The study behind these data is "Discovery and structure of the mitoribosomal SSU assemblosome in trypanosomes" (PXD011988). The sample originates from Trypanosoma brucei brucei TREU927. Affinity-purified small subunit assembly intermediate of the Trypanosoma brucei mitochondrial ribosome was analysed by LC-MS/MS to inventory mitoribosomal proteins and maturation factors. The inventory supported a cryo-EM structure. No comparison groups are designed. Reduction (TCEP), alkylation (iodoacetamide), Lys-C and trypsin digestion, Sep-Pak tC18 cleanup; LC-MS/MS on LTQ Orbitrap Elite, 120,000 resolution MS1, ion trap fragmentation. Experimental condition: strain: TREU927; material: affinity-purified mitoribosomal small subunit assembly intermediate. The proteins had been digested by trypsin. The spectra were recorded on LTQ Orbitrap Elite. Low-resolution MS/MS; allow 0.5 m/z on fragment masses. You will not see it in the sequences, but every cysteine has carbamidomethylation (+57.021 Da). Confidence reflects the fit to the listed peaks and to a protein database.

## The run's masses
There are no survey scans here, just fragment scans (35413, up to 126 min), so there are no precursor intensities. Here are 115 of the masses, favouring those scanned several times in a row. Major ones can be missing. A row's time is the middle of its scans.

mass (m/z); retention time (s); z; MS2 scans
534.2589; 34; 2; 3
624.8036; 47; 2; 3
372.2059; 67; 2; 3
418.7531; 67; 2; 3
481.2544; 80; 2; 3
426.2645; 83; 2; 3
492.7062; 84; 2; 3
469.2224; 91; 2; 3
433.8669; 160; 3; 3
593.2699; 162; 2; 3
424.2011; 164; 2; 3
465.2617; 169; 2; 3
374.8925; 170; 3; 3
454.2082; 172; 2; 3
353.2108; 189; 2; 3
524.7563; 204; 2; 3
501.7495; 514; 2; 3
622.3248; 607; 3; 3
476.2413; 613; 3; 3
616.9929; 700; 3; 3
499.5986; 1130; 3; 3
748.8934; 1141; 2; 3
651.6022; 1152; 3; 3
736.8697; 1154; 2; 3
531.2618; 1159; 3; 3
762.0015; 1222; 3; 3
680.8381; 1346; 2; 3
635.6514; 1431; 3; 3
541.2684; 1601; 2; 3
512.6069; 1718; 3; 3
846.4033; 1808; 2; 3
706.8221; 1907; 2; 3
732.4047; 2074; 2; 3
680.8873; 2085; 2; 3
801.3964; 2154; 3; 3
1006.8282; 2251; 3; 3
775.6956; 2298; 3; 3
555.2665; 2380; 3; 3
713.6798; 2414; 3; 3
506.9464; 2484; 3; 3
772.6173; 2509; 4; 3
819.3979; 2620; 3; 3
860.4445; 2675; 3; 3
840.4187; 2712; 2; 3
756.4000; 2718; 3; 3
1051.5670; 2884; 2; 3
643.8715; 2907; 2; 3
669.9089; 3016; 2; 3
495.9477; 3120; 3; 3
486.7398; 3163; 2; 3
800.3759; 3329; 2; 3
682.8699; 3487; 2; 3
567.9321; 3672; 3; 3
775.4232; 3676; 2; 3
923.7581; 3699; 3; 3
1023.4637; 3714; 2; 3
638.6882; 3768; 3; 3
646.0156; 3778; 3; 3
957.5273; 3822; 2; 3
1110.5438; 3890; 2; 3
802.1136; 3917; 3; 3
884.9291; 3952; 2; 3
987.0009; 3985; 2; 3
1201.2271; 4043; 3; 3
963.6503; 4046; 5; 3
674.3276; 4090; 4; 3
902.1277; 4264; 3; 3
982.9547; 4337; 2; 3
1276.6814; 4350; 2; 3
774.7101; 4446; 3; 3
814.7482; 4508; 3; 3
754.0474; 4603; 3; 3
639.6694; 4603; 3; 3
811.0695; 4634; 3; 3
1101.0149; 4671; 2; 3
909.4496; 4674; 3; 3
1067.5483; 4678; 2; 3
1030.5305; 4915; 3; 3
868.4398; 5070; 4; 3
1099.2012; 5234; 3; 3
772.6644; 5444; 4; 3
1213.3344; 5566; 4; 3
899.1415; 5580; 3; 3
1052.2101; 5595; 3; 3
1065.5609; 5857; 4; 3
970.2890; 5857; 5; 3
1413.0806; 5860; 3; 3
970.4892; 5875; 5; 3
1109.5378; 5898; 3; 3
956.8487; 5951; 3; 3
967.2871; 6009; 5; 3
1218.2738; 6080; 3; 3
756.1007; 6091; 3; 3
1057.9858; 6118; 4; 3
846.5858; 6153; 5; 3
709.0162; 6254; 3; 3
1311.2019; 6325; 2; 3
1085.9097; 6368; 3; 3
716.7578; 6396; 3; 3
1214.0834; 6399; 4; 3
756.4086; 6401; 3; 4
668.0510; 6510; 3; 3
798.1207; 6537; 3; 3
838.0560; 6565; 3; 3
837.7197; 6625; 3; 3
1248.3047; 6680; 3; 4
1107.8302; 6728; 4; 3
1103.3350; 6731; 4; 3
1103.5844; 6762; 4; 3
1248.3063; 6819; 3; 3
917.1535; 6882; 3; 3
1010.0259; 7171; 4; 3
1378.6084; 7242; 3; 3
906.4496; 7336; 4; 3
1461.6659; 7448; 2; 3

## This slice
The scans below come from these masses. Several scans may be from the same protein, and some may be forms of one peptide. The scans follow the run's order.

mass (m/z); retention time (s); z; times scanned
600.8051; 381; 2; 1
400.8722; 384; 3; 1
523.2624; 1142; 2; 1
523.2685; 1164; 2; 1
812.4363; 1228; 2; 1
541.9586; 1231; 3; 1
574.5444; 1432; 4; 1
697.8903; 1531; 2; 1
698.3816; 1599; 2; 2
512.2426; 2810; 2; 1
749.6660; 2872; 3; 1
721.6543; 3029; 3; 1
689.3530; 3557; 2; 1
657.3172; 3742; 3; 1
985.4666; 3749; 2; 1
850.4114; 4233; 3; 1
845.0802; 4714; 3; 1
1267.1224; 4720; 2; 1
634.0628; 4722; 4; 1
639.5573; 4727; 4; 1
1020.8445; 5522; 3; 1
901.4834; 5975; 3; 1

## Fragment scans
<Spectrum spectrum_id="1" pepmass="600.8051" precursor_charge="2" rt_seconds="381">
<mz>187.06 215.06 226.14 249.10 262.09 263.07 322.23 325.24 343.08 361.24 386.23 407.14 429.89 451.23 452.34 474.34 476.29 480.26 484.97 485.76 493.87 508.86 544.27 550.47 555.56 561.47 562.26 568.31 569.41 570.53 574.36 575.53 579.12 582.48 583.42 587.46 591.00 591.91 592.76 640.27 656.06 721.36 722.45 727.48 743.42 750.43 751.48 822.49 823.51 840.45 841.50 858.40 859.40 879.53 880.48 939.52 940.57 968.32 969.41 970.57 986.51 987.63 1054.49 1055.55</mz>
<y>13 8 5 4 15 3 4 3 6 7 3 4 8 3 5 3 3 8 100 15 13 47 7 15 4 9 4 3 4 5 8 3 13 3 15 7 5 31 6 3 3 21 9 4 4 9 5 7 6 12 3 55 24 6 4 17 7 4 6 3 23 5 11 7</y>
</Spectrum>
Best hit: TLQHCSLVDK [confident, 99%]
Fragment assignments: a(2) 187.06, b(2) 215.06, y(2) 262.09, b(3)-H2O 325.24, y(3) 361.24, a(4) 452.34, y(4) 474.34, b(4) 480.26, y(8)-H2O²⁺ 484.97, y(8)²⁺ 493.87, y(5)-NH3 544.27, y(9)²⁺ 550.47, y(5) 561.47, precursor-H2O²⁺ 591.91, b(5) 640.27, y(6) 721.36, y(6) M+1 722.45, b(7) 840.45, b(7) M+1 841.50, y(7) 858.40, y(7) M+1 859.40, b(8) 939.52, b(8) M+1 940.57, y(8)-NH3 969.41, y(8)-NH3 M+1 970.57, y(8) 986.51, y(8) M+1 987.63, b(9) 1054.49, b(9) M+1 1055.55

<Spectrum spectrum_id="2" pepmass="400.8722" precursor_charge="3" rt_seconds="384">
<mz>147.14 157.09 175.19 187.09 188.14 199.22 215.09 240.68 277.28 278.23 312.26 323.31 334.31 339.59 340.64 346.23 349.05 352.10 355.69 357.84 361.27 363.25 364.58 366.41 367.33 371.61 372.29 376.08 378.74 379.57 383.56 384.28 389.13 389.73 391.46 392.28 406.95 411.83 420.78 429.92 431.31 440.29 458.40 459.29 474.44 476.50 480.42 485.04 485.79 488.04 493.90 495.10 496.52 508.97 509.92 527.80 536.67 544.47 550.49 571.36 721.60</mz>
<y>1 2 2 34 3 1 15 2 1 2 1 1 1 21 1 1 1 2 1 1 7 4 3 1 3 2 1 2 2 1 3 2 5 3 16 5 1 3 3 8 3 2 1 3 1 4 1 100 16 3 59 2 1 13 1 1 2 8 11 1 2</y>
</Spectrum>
The same neutral mass as scan 1, at another charge and at about the same time. Recurring here: scan 1's b(2), y(8)²⁺ and y(9)²⁺.
Best hit: TLQHCSLVDK [confident, 99%]
Fragment assignments: a(2) 187.09, b(2) 215.09, y(9)³⁺ 367.33, b(7)-H2O²⁺ 411.83, y(7)²⁺ 429.92, y(8)²⁺ 493.90, y(9)²⁺ 550.49

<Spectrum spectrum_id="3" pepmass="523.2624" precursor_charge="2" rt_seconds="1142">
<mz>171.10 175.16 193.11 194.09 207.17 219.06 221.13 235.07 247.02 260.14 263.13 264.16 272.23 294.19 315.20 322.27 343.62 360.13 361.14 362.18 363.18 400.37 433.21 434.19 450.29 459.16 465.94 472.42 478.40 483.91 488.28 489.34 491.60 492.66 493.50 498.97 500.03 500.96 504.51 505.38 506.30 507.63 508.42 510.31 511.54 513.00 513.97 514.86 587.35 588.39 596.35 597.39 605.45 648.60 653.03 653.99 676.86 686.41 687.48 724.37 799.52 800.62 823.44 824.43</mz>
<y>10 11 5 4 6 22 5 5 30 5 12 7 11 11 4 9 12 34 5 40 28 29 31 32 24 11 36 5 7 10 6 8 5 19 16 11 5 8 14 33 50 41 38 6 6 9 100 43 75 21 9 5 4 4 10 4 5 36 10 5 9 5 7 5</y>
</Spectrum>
Best hit: DMLVHQFR [probable, 90%]
Fragment assignments: y(1) 175.16, a(2) 219.06, b(2) 247.02, y(4)²⁺ 294.19, y(2) 322.27, y(5)²⁺ 343.62, b(3) 360.13, b(3) M+1 361.14, y(6)²⁺ 400.37, y(3)-NH3 433.21, y(3) 450.29, b(4) 459.16, y(7)²⁺ 465.94, precursor-H2O²⁺ 513.97, y(4) 587.35, y(4) M+1 588.39, b(5) 596.35, y(5) 686.41, y(5) M+1 687.48, b(6) 724.37, y(6) 799.52, y(6) M+1 800.62

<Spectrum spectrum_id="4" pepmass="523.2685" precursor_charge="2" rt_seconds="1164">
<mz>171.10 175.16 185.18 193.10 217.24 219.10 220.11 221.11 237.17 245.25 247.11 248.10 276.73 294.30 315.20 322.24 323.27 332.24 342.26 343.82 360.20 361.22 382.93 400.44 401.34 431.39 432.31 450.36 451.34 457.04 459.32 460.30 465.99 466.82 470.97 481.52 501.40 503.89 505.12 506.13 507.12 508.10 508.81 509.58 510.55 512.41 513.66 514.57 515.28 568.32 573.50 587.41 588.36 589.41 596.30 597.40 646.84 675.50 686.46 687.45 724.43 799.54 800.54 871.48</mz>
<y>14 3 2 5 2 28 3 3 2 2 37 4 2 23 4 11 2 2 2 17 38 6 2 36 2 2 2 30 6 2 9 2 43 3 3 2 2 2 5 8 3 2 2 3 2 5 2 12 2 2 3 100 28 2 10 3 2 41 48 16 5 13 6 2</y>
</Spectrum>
The same precursor as scan 3 and at about the same time. Recurring here: that scan's y(3), y(4), y(4)²⁺, y(5), y(5)²⁺, y(6), y(6)²⁺ and y(7)²⁺.
Best hit: DMLVHQFR [probable, 90%]
Fragment assignments: y(1) 175.16, a(2) 219.10, b(2) 247.11, y(4)²⁺ 294.30, y(2) 322.24, y(5)²⁺ 343.82, b(3) 360.20, b(3) M+1 361.22, y(6)²⁺ 400.44, y(3)-H2O 432.31, y(3) 450.36, y(3) M+1 451.34, b(4) 459.32, b(4) M+1 460.30, y(7)²⁺ 465.99, precursor-H2O²⁺ 514.57, a(5) 568.32, y(4) 587.41, y(4) M+1 588.36, b(5) 596.30, b(5) M+1 597.40, y(5) 686.46, y(5) M+1 687.45, b(6) 724.43, y(6) 799.54, y(6) M+1 800.54, b(7) 871.48

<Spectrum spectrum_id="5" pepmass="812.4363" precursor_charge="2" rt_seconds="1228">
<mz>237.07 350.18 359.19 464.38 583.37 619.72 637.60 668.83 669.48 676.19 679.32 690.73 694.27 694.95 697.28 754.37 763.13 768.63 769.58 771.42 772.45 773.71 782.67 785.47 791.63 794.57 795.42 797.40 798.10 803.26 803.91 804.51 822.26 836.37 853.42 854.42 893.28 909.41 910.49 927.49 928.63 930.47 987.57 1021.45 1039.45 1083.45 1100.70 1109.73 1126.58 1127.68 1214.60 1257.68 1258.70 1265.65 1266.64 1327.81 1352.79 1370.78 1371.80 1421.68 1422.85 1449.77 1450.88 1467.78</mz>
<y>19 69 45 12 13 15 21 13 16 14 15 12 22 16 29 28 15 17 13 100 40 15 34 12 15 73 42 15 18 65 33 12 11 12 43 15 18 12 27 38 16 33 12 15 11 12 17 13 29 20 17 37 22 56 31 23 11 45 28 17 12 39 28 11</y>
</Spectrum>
Best hit: VHLMSERPSVEALR [confident, 99%]
Fragment assignments: b(2) 237.07, b(3) 350.18, y(3) 359.19, y(8)²⁺ 464.38, b(12)²⁺ 668.83, b(6)-H2O 679.32, y(12)²⁺ 694.27, b(6) 697.28, y(13)²⁺ 763.13, y(7) 771.42, y(7) M+1 772.45, precursor-H2O²⁺ 803.26, b(7)-NH3 836.37, b(7) 853.42, b(7) M+1 854.42, y(8)-NH3 910.49, y(8) 927.49, y(8) M+1 928.63, y(10)-NH3 1126.58, y(10)-NH3 M+1 1127.68, b(11) 1265.65, b(11) M+1 1266.64, b(13) 1449.77, b(13) M+1 1450.88

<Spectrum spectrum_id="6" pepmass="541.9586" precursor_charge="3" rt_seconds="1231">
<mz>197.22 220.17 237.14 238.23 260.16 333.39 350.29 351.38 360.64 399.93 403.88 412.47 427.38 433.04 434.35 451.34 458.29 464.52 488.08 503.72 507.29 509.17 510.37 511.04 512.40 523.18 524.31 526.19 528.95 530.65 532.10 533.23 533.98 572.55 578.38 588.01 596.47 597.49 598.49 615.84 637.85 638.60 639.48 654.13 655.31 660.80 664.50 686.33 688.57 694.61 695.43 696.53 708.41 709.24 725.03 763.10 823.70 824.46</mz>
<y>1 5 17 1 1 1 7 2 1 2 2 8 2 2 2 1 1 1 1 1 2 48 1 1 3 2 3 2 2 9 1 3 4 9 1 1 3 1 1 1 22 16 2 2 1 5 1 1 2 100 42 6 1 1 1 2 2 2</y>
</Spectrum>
Same neutral mass as scan 5, at another charge and at about the same time. Shared peaks include that scan's b(2), b(3), y(12)²⁺ and y(13)²⁺.
Best hit: VHLMSERPSVEALR [confident, 99%]
Fragment assignments: b(2) 237.14, b(3) 350.29, b(3) M+1 351.38, b(7)²⁺ 427.38, y(13)³⁺ 509.17, y(9)²⁺ 528.95, y(10)²⁺ 572.55, y(11)²⁺ 637.85, y(12)²⁺ 694.61, y(13)²⁺ 763.10

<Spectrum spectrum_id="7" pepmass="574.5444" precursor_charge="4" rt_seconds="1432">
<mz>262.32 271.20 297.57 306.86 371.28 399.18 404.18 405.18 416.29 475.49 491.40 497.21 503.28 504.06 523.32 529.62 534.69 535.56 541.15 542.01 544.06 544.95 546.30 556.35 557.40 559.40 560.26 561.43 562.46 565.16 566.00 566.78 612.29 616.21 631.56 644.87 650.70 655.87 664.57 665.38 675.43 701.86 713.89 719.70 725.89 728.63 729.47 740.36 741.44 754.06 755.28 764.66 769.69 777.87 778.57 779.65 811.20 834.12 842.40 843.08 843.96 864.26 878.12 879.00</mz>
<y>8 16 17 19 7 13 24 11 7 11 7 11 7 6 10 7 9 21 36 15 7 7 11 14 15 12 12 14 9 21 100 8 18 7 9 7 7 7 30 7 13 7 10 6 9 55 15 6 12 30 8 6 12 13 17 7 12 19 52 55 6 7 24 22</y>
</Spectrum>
Best hit: RLEFENGPLRDQVEAHTQR [confident, 99%]
Fragment assignments: y(4)²⁺ 271.20, y(5)²⁺ 306.86, b(3) 399.18, y(3) 404.18, y(4)-H2O 523.32, y(4) 541.15, y(4) M+1 542.01, b(4) 546.30, y(5) 612.29, b(11)²⁺ 664.57, b(5) 675.43, y(18)³⁺ 713.89, b(12)²⁺ 728.63, y(6) 741.44, y(13)²⁺ 754.06, b(13)²⁺ 777.87, y(14)²⁺ 811.20, b(14)²⁺ 842.40, b(15)²⁺ 878.12

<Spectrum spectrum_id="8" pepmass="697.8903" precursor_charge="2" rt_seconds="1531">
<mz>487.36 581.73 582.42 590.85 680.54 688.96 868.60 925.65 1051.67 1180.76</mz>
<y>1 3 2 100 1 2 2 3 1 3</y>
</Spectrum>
Best hit: TIPSAGPNGIVVNR [probable, 90%]
Fragment assignments: y(4) 487.36, y(5)-H2O 582.42, y(12)²⁺ 590.85, precursor-H2O²⁺ 688.96, y(8) 868.60, y(9) 925.65, y(12) 1180.76

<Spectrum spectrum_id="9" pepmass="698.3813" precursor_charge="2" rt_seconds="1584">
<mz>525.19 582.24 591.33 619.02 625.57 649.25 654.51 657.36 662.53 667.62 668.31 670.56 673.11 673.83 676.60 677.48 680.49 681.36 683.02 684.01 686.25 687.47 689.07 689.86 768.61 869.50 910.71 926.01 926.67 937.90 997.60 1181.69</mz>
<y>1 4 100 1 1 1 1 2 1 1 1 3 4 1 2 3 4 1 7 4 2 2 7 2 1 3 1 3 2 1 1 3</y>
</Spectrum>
Best hit: TIPSAGPN(+0.98)GIVVNR [possible, 55%]
Fragment assignments: y(12)²⁺ 591.33, y(6) 657.36, y(8) 869.50, y(9) 926.67, y(12) 1181.69

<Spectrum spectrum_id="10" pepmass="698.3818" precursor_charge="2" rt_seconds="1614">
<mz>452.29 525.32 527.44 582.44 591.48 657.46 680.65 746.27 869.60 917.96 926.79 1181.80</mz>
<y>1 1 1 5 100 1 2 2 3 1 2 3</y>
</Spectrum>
Best hit: TIPSAGPN(+0.98)GIVVNR [probable, 85%]
Fragment assignments: b(6) 527.44, y(12)²⁺ 591.48, y(6) 657.46, y(8) 869.60, y(9) 926.79, y(12) 1181.80

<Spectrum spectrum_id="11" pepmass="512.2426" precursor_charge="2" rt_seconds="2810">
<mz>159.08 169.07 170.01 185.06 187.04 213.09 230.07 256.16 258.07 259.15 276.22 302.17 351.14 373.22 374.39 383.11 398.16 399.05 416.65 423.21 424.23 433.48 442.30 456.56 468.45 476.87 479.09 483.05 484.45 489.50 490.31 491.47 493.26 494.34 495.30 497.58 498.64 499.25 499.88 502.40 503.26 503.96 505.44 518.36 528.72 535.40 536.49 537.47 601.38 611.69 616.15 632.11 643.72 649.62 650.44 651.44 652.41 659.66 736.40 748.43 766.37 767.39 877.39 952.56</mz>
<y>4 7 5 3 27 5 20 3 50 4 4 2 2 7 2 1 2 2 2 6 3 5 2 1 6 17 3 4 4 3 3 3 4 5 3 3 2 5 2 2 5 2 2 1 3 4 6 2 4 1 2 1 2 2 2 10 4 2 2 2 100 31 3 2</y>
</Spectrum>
Best hit: AWDDLFEK [confident, 99%]
Fragment assignments: imm W 159.08, a(2) 230.07, b(2) 258.07, y(2) 276.22, b(3) 373.22, b(3) M+1 374.39, y(3) 423.21, y(7)²⁺ 476.87, y(4) 536.49, y(4) M+1 537.47, b(5) 601.38, y(5) 651.44, y(5) M+1 652.41, y(6) 766.37, y(6) M+1 767.39, b(7) 877.39

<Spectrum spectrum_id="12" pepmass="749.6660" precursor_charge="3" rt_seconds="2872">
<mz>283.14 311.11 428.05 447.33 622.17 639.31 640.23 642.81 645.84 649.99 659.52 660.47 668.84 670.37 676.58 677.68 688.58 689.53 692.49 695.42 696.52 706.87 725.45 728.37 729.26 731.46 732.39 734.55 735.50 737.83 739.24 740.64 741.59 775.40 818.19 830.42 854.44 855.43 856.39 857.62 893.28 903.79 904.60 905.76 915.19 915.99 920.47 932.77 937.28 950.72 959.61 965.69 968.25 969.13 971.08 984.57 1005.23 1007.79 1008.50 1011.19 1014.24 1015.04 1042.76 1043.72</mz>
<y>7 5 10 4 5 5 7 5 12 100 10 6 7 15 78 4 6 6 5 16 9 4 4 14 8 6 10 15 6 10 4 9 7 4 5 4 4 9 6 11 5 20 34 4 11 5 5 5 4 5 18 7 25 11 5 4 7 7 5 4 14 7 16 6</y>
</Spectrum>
Best hit: YGPTDFVEQSETFSPDYHK [probable, 95%]
Fragment assignments: y(5) 659.52, y(17)³⁺ 676.58, y(18)³⁺ 695.42, y(6)-H2O 728.37, y(6)-H2O M+1 729.26, y(12)²⁺ 734.55, y(14)²⁺ 857.62, y(7) 893.28, y(15)²⁺ 915.19, y(17)²⁺ 1014.24, y(18)²⁺ 1042.76

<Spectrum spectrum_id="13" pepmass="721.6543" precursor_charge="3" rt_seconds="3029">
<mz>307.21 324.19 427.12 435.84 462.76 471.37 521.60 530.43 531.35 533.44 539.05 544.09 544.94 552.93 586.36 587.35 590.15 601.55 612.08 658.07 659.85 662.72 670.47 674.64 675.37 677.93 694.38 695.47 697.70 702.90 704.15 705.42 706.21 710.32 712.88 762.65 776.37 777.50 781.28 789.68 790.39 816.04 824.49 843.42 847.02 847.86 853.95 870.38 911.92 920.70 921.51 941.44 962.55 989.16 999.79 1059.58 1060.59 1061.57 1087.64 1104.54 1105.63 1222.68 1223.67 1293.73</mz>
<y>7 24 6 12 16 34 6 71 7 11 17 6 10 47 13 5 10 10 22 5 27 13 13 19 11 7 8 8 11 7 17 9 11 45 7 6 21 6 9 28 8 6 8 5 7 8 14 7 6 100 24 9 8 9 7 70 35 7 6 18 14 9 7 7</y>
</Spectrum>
Best hit: WHFDFHAYPWNETQER [confident, 99%]
Fragment assignments: b(2) 324.19, b(6)²⁺ 435.84, b(3) or b(7)²⁺ 471.37, y(8)²⁺ 530.43, y(4) 533.44, b(8)²⁺ 552.93, b(4) 586.36, b(4) M+1 587.35, b(9)²⁺ 601.55, y(9)²⁺ 612.08, y(15)³⁺ 659.85, b(10)²⁺ 694.38, a(5) 705.42, y(6) 776.37, y(6) M+1 777.50, y(12)²⁺ 789.68, b(12)²⁺ 816.04, y(13)²⁺ 847.02, b(6) 870.38, y(14)²⁺ 920.70, b(7) 941.44, y(7) 962.55, y(15)²⁺ 989.16, y(8) 1059.58, y(8) M+1 1060.59, b(8) 1104.54, b(8) M+1 1105.63, y(9) 1222.68, y(9) M+1 1223.67, y(10) 1293.73

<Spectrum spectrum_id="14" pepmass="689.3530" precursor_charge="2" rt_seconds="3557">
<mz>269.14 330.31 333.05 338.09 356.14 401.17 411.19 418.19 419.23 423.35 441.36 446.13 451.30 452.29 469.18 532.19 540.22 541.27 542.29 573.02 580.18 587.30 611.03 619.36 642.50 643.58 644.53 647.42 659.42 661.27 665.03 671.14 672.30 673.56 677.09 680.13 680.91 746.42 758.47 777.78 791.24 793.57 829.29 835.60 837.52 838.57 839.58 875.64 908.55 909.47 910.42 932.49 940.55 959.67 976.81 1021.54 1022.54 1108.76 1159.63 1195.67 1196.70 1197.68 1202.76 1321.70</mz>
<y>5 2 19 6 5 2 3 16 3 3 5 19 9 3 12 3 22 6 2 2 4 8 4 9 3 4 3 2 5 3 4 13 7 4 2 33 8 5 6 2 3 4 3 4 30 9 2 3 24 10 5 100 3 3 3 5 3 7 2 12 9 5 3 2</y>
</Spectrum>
Best hit: SMNIPTFPMLAR [probable, 95%]
Fragment assignments: b(3) 333.05, a(4) or y(7)²⁺ 418.19, b(4) 446.13, y(5) 587.30, precursor-H2O²⁺ 680.13, b(7) 791.24, y(8) 932.49, y(10) 1159.63

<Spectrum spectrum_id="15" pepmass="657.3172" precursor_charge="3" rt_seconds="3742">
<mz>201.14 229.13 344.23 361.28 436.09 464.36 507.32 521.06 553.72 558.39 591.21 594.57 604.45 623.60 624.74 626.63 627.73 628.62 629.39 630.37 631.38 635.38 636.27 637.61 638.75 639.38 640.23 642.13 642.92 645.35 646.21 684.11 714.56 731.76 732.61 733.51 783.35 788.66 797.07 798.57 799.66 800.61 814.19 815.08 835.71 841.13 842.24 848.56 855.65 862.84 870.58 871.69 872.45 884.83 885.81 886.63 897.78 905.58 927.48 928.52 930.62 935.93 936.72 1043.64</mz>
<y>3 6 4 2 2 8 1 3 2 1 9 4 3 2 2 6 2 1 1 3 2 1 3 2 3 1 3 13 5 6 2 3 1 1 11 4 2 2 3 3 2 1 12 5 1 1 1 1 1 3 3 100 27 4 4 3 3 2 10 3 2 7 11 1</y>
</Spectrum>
Best hit: VEDYFEFLGPDFVAHGK [confident, 99%]
Fragment assignments: a(2) 201.14, b(2) 229.13, b(3) 344.23, y(9)²⁺ 464.36, y(10)²⁺ 521.06, y(11)²⁺ 594.57, b(5)-H2O 636.27, y(13)²⁺ 732.61, y(14)²⁺ 814.19, y(8) 870.58, y(15)²⁺ 871.69, y(9) 927.48, y(9) M+1 928.52, y(16)²⁺ 935.93

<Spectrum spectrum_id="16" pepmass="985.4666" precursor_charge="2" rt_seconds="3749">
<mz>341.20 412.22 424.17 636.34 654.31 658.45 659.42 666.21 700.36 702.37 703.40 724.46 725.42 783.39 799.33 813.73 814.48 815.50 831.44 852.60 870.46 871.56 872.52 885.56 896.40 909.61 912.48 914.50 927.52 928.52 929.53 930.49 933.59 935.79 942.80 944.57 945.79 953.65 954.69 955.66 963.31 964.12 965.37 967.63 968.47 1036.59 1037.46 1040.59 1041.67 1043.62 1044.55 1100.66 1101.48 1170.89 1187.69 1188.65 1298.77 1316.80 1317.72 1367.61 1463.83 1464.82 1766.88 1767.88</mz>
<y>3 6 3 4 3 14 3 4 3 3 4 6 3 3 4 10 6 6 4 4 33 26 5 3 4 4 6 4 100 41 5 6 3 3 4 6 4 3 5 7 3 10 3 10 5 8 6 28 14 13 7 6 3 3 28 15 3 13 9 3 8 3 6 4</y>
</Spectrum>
Same neutral mass as scan 15, in a different charge state and at about the same time. Shared peaks include scan 15's y(8), y(9) and y(14)²⁺.
Best hit: VEDYFEFLGPDFVAHGK [confident, 99%]
Fragment assignments: y(3) 341.20, y(4) 412.22, b(5)-H2O 636.34, b(5) 654.31, y(6) 658.45, y(6) M+1 659.42, b(6) 783.39, y(14)²⁺ 813.73, y(8)-H2O 852.60, y(8) 870.46, y(9)-H2O 909.61, b(7)-H2O 912.48, y(9) 927.52, y(9) M+1 928.52, b(7) 930.49, y(10) 1040.59, y(10) M+1 1041.67, b(8) 1043.62, b(8) M+1 1044.55, b(9) 1100.66, b(9) M+1 1101.48, y(11) 1187.69, y(11) M+1 1188.65, y(12)-H2O 1298.77, y(12) 1316.80, y(12) M+1 1317.72, y(13) 1463.83, y(13) M+1 1464.82, b(15) 1766.88, b(15) M+1 1767.88

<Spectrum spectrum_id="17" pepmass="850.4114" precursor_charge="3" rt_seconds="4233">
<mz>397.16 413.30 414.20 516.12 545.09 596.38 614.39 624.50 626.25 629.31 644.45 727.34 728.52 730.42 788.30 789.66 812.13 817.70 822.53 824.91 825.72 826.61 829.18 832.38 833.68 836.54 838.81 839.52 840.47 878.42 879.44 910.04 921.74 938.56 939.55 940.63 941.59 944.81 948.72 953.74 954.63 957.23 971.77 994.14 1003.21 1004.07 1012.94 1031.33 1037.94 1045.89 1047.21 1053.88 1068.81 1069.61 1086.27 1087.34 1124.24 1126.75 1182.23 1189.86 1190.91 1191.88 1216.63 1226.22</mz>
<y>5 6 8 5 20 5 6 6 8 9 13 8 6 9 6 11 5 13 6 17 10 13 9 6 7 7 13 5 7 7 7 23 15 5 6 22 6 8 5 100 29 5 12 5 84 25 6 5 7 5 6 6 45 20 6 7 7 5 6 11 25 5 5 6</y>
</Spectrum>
Best hit: VADQMVSIGATFLEM(+15.99)PLTGMEHR [confident, 98%]
Fragment assignments: b(4) 414.20, b(6)-H2O 626.25, y(5) 629.31, b(6) 644.45, y(6) 730.42, y(13)²⁺ 789.66, y(22)³⁺ 817.70, y(14)²⁺ 824.91, b(8)-H2O or y(7)-NH3 826.61, y(16)²⁺ 910.04, y(8) 940.63, y(8) M+1 941.59, y(17)²⁺ 953.74, y(18)²⁺ 1003.21, y(19)²⁺ 1068.81, y(10) 1216.63

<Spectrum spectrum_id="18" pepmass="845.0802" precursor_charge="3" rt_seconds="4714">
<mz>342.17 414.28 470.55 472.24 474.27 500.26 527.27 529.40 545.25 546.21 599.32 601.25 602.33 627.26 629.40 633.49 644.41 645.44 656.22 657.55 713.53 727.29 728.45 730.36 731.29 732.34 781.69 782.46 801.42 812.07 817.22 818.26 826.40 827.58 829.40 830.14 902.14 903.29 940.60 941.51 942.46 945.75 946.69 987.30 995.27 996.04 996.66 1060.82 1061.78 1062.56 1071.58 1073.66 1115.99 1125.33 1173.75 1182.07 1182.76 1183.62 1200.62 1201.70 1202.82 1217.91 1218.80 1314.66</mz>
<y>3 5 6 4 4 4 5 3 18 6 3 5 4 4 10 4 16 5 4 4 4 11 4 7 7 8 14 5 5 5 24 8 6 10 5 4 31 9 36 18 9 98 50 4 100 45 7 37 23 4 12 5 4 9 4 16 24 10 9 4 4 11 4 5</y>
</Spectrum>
Relative to scan 17, the neutral mass is about 15.99 Da lighter. Recurring here: scan 17's b(4), b(6), y(5), y(6) and y(8). Moved by the same mass, divided by the ion's charge: that scan's y(10) to 1200.62, y(13)²⁺ to 781.69, y(14)²⁺ to 817.22, y(16)²⁺ to 902.14, y(17)²⁺ to 945.75.
Best hit: VADQMVSIGATFLEMPLTGMEHR [confident, 99%]
Fragment assignments: b(4) 414.28, b(5)-H2O 527.27, b(5) or y(14)³⁺ 545.25, y(5) 629.40, b(6) 644.41, b(6) M+1 645.44, y(11)²⁺ 657.55, y(6) 730.36, y(13)²⁺ 781.69, y(14)²⁺ 817.22, y(16)²⁺ 902.14, y(8) 940.60, y(8) M+1 941.51, y(17)²⁺ 945.75, y(18)²⁺ 995.27, y(19)²⁺ 1060.82, y(9) 1071.58, b(11) 1073.66, y(21)²⁺ 1182.07, y(10) 1200.62, y(10) M+1 1201.70, y(22)²⁺ 1217.91

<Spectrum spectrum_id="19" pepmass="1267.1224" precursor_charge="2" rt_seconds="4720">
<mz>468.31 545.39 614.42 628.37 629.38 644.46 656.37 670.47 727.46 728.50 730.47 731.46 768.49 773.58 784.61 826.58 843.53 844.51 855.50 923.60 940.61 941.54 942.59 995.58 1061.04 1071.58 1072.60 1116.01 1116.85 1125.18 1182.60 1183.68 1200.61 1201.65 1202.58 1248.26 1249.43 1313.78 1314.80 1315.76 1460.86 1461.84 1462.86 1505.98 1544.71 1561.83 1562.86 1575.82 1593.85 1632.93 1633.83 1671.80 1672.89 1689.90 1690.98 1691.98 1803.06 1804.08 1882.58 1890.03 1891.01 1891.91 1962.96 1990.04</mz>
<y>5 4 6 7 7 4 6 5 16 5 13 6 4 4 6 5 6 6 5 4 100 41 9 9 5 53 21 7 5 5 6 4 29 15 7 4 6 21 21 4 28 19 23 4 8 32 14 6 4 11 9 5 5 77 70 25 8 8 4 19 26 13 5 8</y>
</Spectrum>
Same neutral mass as scan 18, at another charge and at about the same time. Shared peaks include scan 18's b(6), y(5), y(6), y(8), y(9) and y(10).
Best hit: VADQMVSIGATFLEMPLTGMEHR [probable, 90%]
Fragment assignments: b(5) 545.39, y(5) 629.38, b(6) 644.46, y(6) 730.47, y(7) 843.53, b(8) 844.51, y(8)-NH3 923.60, y(8) 940.61, y(8) M+1 941.54, y(9) 1071.58, y(9) M+1 1072.60, y(10) 1200.61, y(10) M+1 1201.65, y(11) 1313.78, y(11) M+1 1314.80, y(12) 1460.86, y(12) M+1 1461.84, b(14) 1462.86, y(13) 1561.83, y(13) M+1 1562.86, b(15)-H2O 1575.82, b(15) 1593.85, y(14) 1632.93, y(14) M+1 1633.83, y(15) 1689.90, y(16) 1803.06, b(17) 1804.08, y(17) 1890.03, y(17) M+1 1891.01

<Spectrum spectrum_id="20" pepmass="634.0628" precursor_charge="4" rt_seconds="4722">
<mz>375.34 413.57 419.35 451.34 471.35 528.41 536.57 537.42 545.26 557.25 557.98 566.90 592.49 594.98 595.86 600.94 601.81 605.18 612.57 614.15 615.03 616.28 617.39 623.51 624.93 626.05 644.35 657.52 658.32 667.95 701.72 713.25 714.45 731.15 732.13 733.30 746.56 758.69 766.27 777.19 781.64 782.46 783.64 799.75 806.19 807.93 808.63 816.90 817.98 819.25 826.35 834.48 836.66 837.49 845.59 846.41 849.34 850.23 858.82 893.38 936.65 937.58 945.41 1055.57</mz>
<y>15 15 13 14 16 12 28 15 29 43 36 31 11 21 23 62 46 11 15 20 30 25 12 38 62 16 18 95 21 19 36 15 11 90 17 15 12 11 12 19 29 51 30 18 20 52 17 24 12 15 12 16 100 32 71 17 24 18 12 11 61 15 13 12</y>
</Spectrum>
Same neutral mass as scan 18, at another charge and at about the same time. Recurring here: scan 18's b(6), y(11)²⁺, y(13)²⁺, y(14)²⁺ and y(17)²⁺.
Best hit: VADQMVSIGATFLEMPLTGMEHR [probable, 90%]
Fragment assignments: b(5) 545.26, y(10)²⁺ 600.94, b(6) 644.35, y(11)²⁺ 657.52, b(7)-H2O or y(6)-NH3 713.25, y(12)²⁺ or b(7) 731.15, y(13)²⁺ 781.64, y(14)²⁺ 816.90, y(7)-NH3 or b(8)-H2O 826.35, y(15)²⁺ 845.59, y(17)²⁺ 945.41

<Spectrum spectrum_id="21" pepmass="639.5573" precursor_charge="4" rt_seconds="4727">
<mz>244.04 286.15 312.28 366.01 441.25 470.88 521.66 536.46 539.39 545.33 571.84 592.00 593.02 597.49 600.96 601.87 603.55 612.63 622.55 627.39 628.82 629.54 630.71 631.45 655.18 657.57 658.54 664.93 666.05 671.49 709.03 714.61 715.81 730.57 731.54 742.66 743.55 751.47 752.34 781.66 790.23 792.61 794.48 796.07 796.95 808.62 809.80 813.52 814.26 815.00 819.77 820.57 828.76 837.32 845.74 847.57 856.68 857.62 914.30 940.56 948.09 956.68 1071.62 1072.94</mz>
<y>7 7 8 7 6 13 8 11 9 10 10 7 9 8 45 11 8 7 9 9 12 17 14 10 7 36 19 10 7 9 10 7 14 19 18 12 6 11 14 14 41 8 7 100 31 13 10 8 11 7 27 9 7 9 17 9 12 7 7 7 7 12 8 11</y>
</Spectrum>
Best hit: no peptide assigned

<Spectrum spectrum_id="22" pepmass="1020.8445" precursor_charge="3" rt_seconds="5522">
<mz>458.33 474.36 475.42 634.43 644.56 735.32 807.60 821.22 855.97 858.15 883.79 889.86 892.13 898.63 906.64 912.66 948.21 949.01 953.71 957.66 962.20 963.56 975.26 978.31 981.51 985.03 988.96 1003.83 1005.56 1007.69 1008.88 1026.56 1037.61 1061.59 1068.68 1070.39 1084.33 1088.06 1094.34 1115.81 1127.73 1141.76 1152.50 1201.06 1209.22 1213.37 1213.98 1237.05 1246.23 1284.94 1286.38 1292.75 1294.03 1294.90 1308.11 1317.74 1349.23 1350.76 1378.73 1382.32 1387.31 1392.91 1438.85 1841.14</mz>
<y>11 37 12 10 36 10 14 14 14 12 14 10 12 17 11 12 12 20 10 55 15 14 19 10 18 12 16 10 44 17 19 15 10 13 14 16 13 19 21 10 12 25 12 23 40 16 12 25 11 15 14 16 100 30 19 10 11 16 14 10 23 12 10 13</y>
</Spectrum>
Best hit: KNCSN(+0.98)FFPGLLAFAQQTQEAYGIWLR [unlikely, 35%]; else KN(+0.98)CSNFFPGLLAFAQQTQEAYGIWLR [unlikely, 35%]; else KNCSNFFPGLLAFAQ(+0.98)QTQEAYGIWLR [unlikely, 5%]; else KNCSNFFPGLLAFAQQ(+0.98)TQEAYGIWLR [unlikely, 5%]
Same sequence; the site is what is uncertain.
Fragment assignments under the best match: y(3) 474.36, y(3) M+1 475.42, y(5) 644.56, b(6)-NH3 735.32, y(6) 807.60, y(14)²⁺ 855.97, y(16)²⁺ 948.21, b(17)²⁺ 963.56, y(8) 1007.69, b(20)²⁺ 1127.73, b(21)²⁺ 1209.22, y(22)²⁺ 1286.38, b(23)²⁺ 1294.03, b(12) 1350.76, b(24)²⁺ 1387.31

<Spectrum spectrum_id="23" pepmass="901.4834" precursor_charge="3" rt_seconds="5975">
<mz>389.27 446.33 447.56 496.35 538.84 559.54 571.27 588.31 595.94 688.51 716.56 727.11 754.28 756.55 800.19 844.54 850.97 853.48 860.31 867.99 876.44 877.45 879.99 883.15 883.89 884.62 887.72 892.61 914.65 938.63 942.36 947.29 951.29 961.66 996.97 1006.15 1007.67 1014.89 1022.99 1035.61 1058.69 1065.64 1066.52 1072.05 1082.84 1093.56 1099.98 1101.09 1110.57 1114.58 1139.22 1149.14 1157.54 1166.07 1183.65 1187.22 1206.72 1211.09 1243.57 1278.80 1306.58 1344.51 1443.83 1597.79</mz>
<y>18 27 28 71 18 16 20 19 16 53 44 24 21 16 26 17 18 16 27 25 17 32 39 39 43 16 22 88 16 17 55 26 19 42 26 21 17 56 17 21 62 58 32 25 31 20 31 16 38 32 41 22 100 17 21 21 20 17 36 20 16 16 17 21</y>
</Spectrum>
Best hit: unassigned

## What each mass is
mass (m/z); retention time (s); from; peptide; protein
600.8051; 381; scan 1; TLQHCSLVDK; RNA-editing substrate-binding complex 5 protein domain-containing protein (Q389F5)
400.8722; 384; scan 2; TLQHCSLVDK; RNA-editing substrate-binding complex 5 protein domain-containing protein (Q389F5)
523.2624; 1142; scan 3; DMLVHQFR; RNA-editing substrate-binding complex 5 protein domain-containing protein (Q389F5)
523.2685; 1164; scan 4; DMLVHQFR; RNA-editing substrate-binding complex 5 protein domain-containing protein (Q389F5)
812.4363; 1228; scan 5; VHLMSERPSVEALR; RNA-editing substrate-binding complex 5 protein domain-containing protein (Q389F5)
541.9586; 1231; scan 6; VHLMSERPSVEALR; RNA-editing substrate-binding complex 5 protein domain-containing protein (Q389F5)
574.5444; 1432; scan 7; RLEFENGPLRDQVEAHTQR; Letm1 RBD domain-containing protein (Q38CI8)
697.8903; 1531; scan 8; TIPSAGPNGIVVNR; RNA-editing substrate-binding complex 5 protein domain-containing protein (Q389F5)
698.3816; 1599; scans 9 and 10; TIPSAGPN(+0.98)GIVVNR; RNA-editing substrate-binding complex 5 protein domain-containing protein (Q389F5)
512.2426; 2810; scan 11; AWDDLFEK; Letm1 RBD domain-containing protein (Q38CI8)
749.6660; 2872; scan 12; YGPTDFVEQSETFSPDYHK; Letm1 RBD domain-containing protein (Q38CI8)
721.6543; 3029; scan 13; WHFDFHAYPWNETQER; Letm1 RBD domain-containing protein (Q38CI8)
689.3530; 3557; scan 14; SMNIPTFPMLAR; Letm1 RBD domain-containing protein (Q38CI8)
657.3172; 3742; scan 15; VEDYFEFLGPDFVAHGK; Letm1 RBD domain-containing protein (Q38CI8)
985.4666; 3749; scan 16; VEDYFEFLGPDFVAHGK; Letm1 RBD domain-containing protein (Q38CI8)
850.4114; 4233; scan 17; VADQMVSIGATFLEM(+15.99)PLTGMEHR; RNA-editing substrate-binding complex 5 protein domain-containing protein (Q389F5)
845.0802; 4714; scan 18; VADQMVSIGATFLEMPLTGMEHR; RNA-editing substrate-binding complex 5 protein domain-containing protein (Q389F5)
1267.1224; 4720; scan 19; VADQMVSIGATFLEMPLTGMEHR; RNA-editing substrate-binding complex 5 protein domain-containing protein (Q389F5)
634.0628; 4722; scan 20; VADQMVSIGATFLEMPLTGMEHR; RNA-editing substrate-binding complex 5 protein domain-containing protein (Q389F5)
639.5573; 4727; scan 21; unlabelled; -
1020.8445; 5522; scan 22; KNCSN(+0.98)FFPGLLAFAQQTQEAYGIWLR (site uncertain); Letm1 RBD domain-containing protein (Q38CI8)
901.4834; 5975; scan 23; unlabelled; -

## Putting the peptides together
- Scans 1, 2, 3, 4, 5, 6, 8, 10, 17, 18, 19 and 20: 5 peptides of RNA-editing substrate-binding complex 5 protein domain-containing protein (Tb10.389.1910, Q389F5). These scans cover residues 22-43 and 48-94 of its 310 residues. Scan 9 may belong here too.
- Scans 7, 11, 12, 13, 14, 15, 16 and 22: 7 peptides of Letm1 RBD domain-containing protein (Tb10.70.7760, Q38CI8). These scans cover residues 10-35, 43-61, 161-184, 221-232, 292-308 and 355-373 of its 396 residues.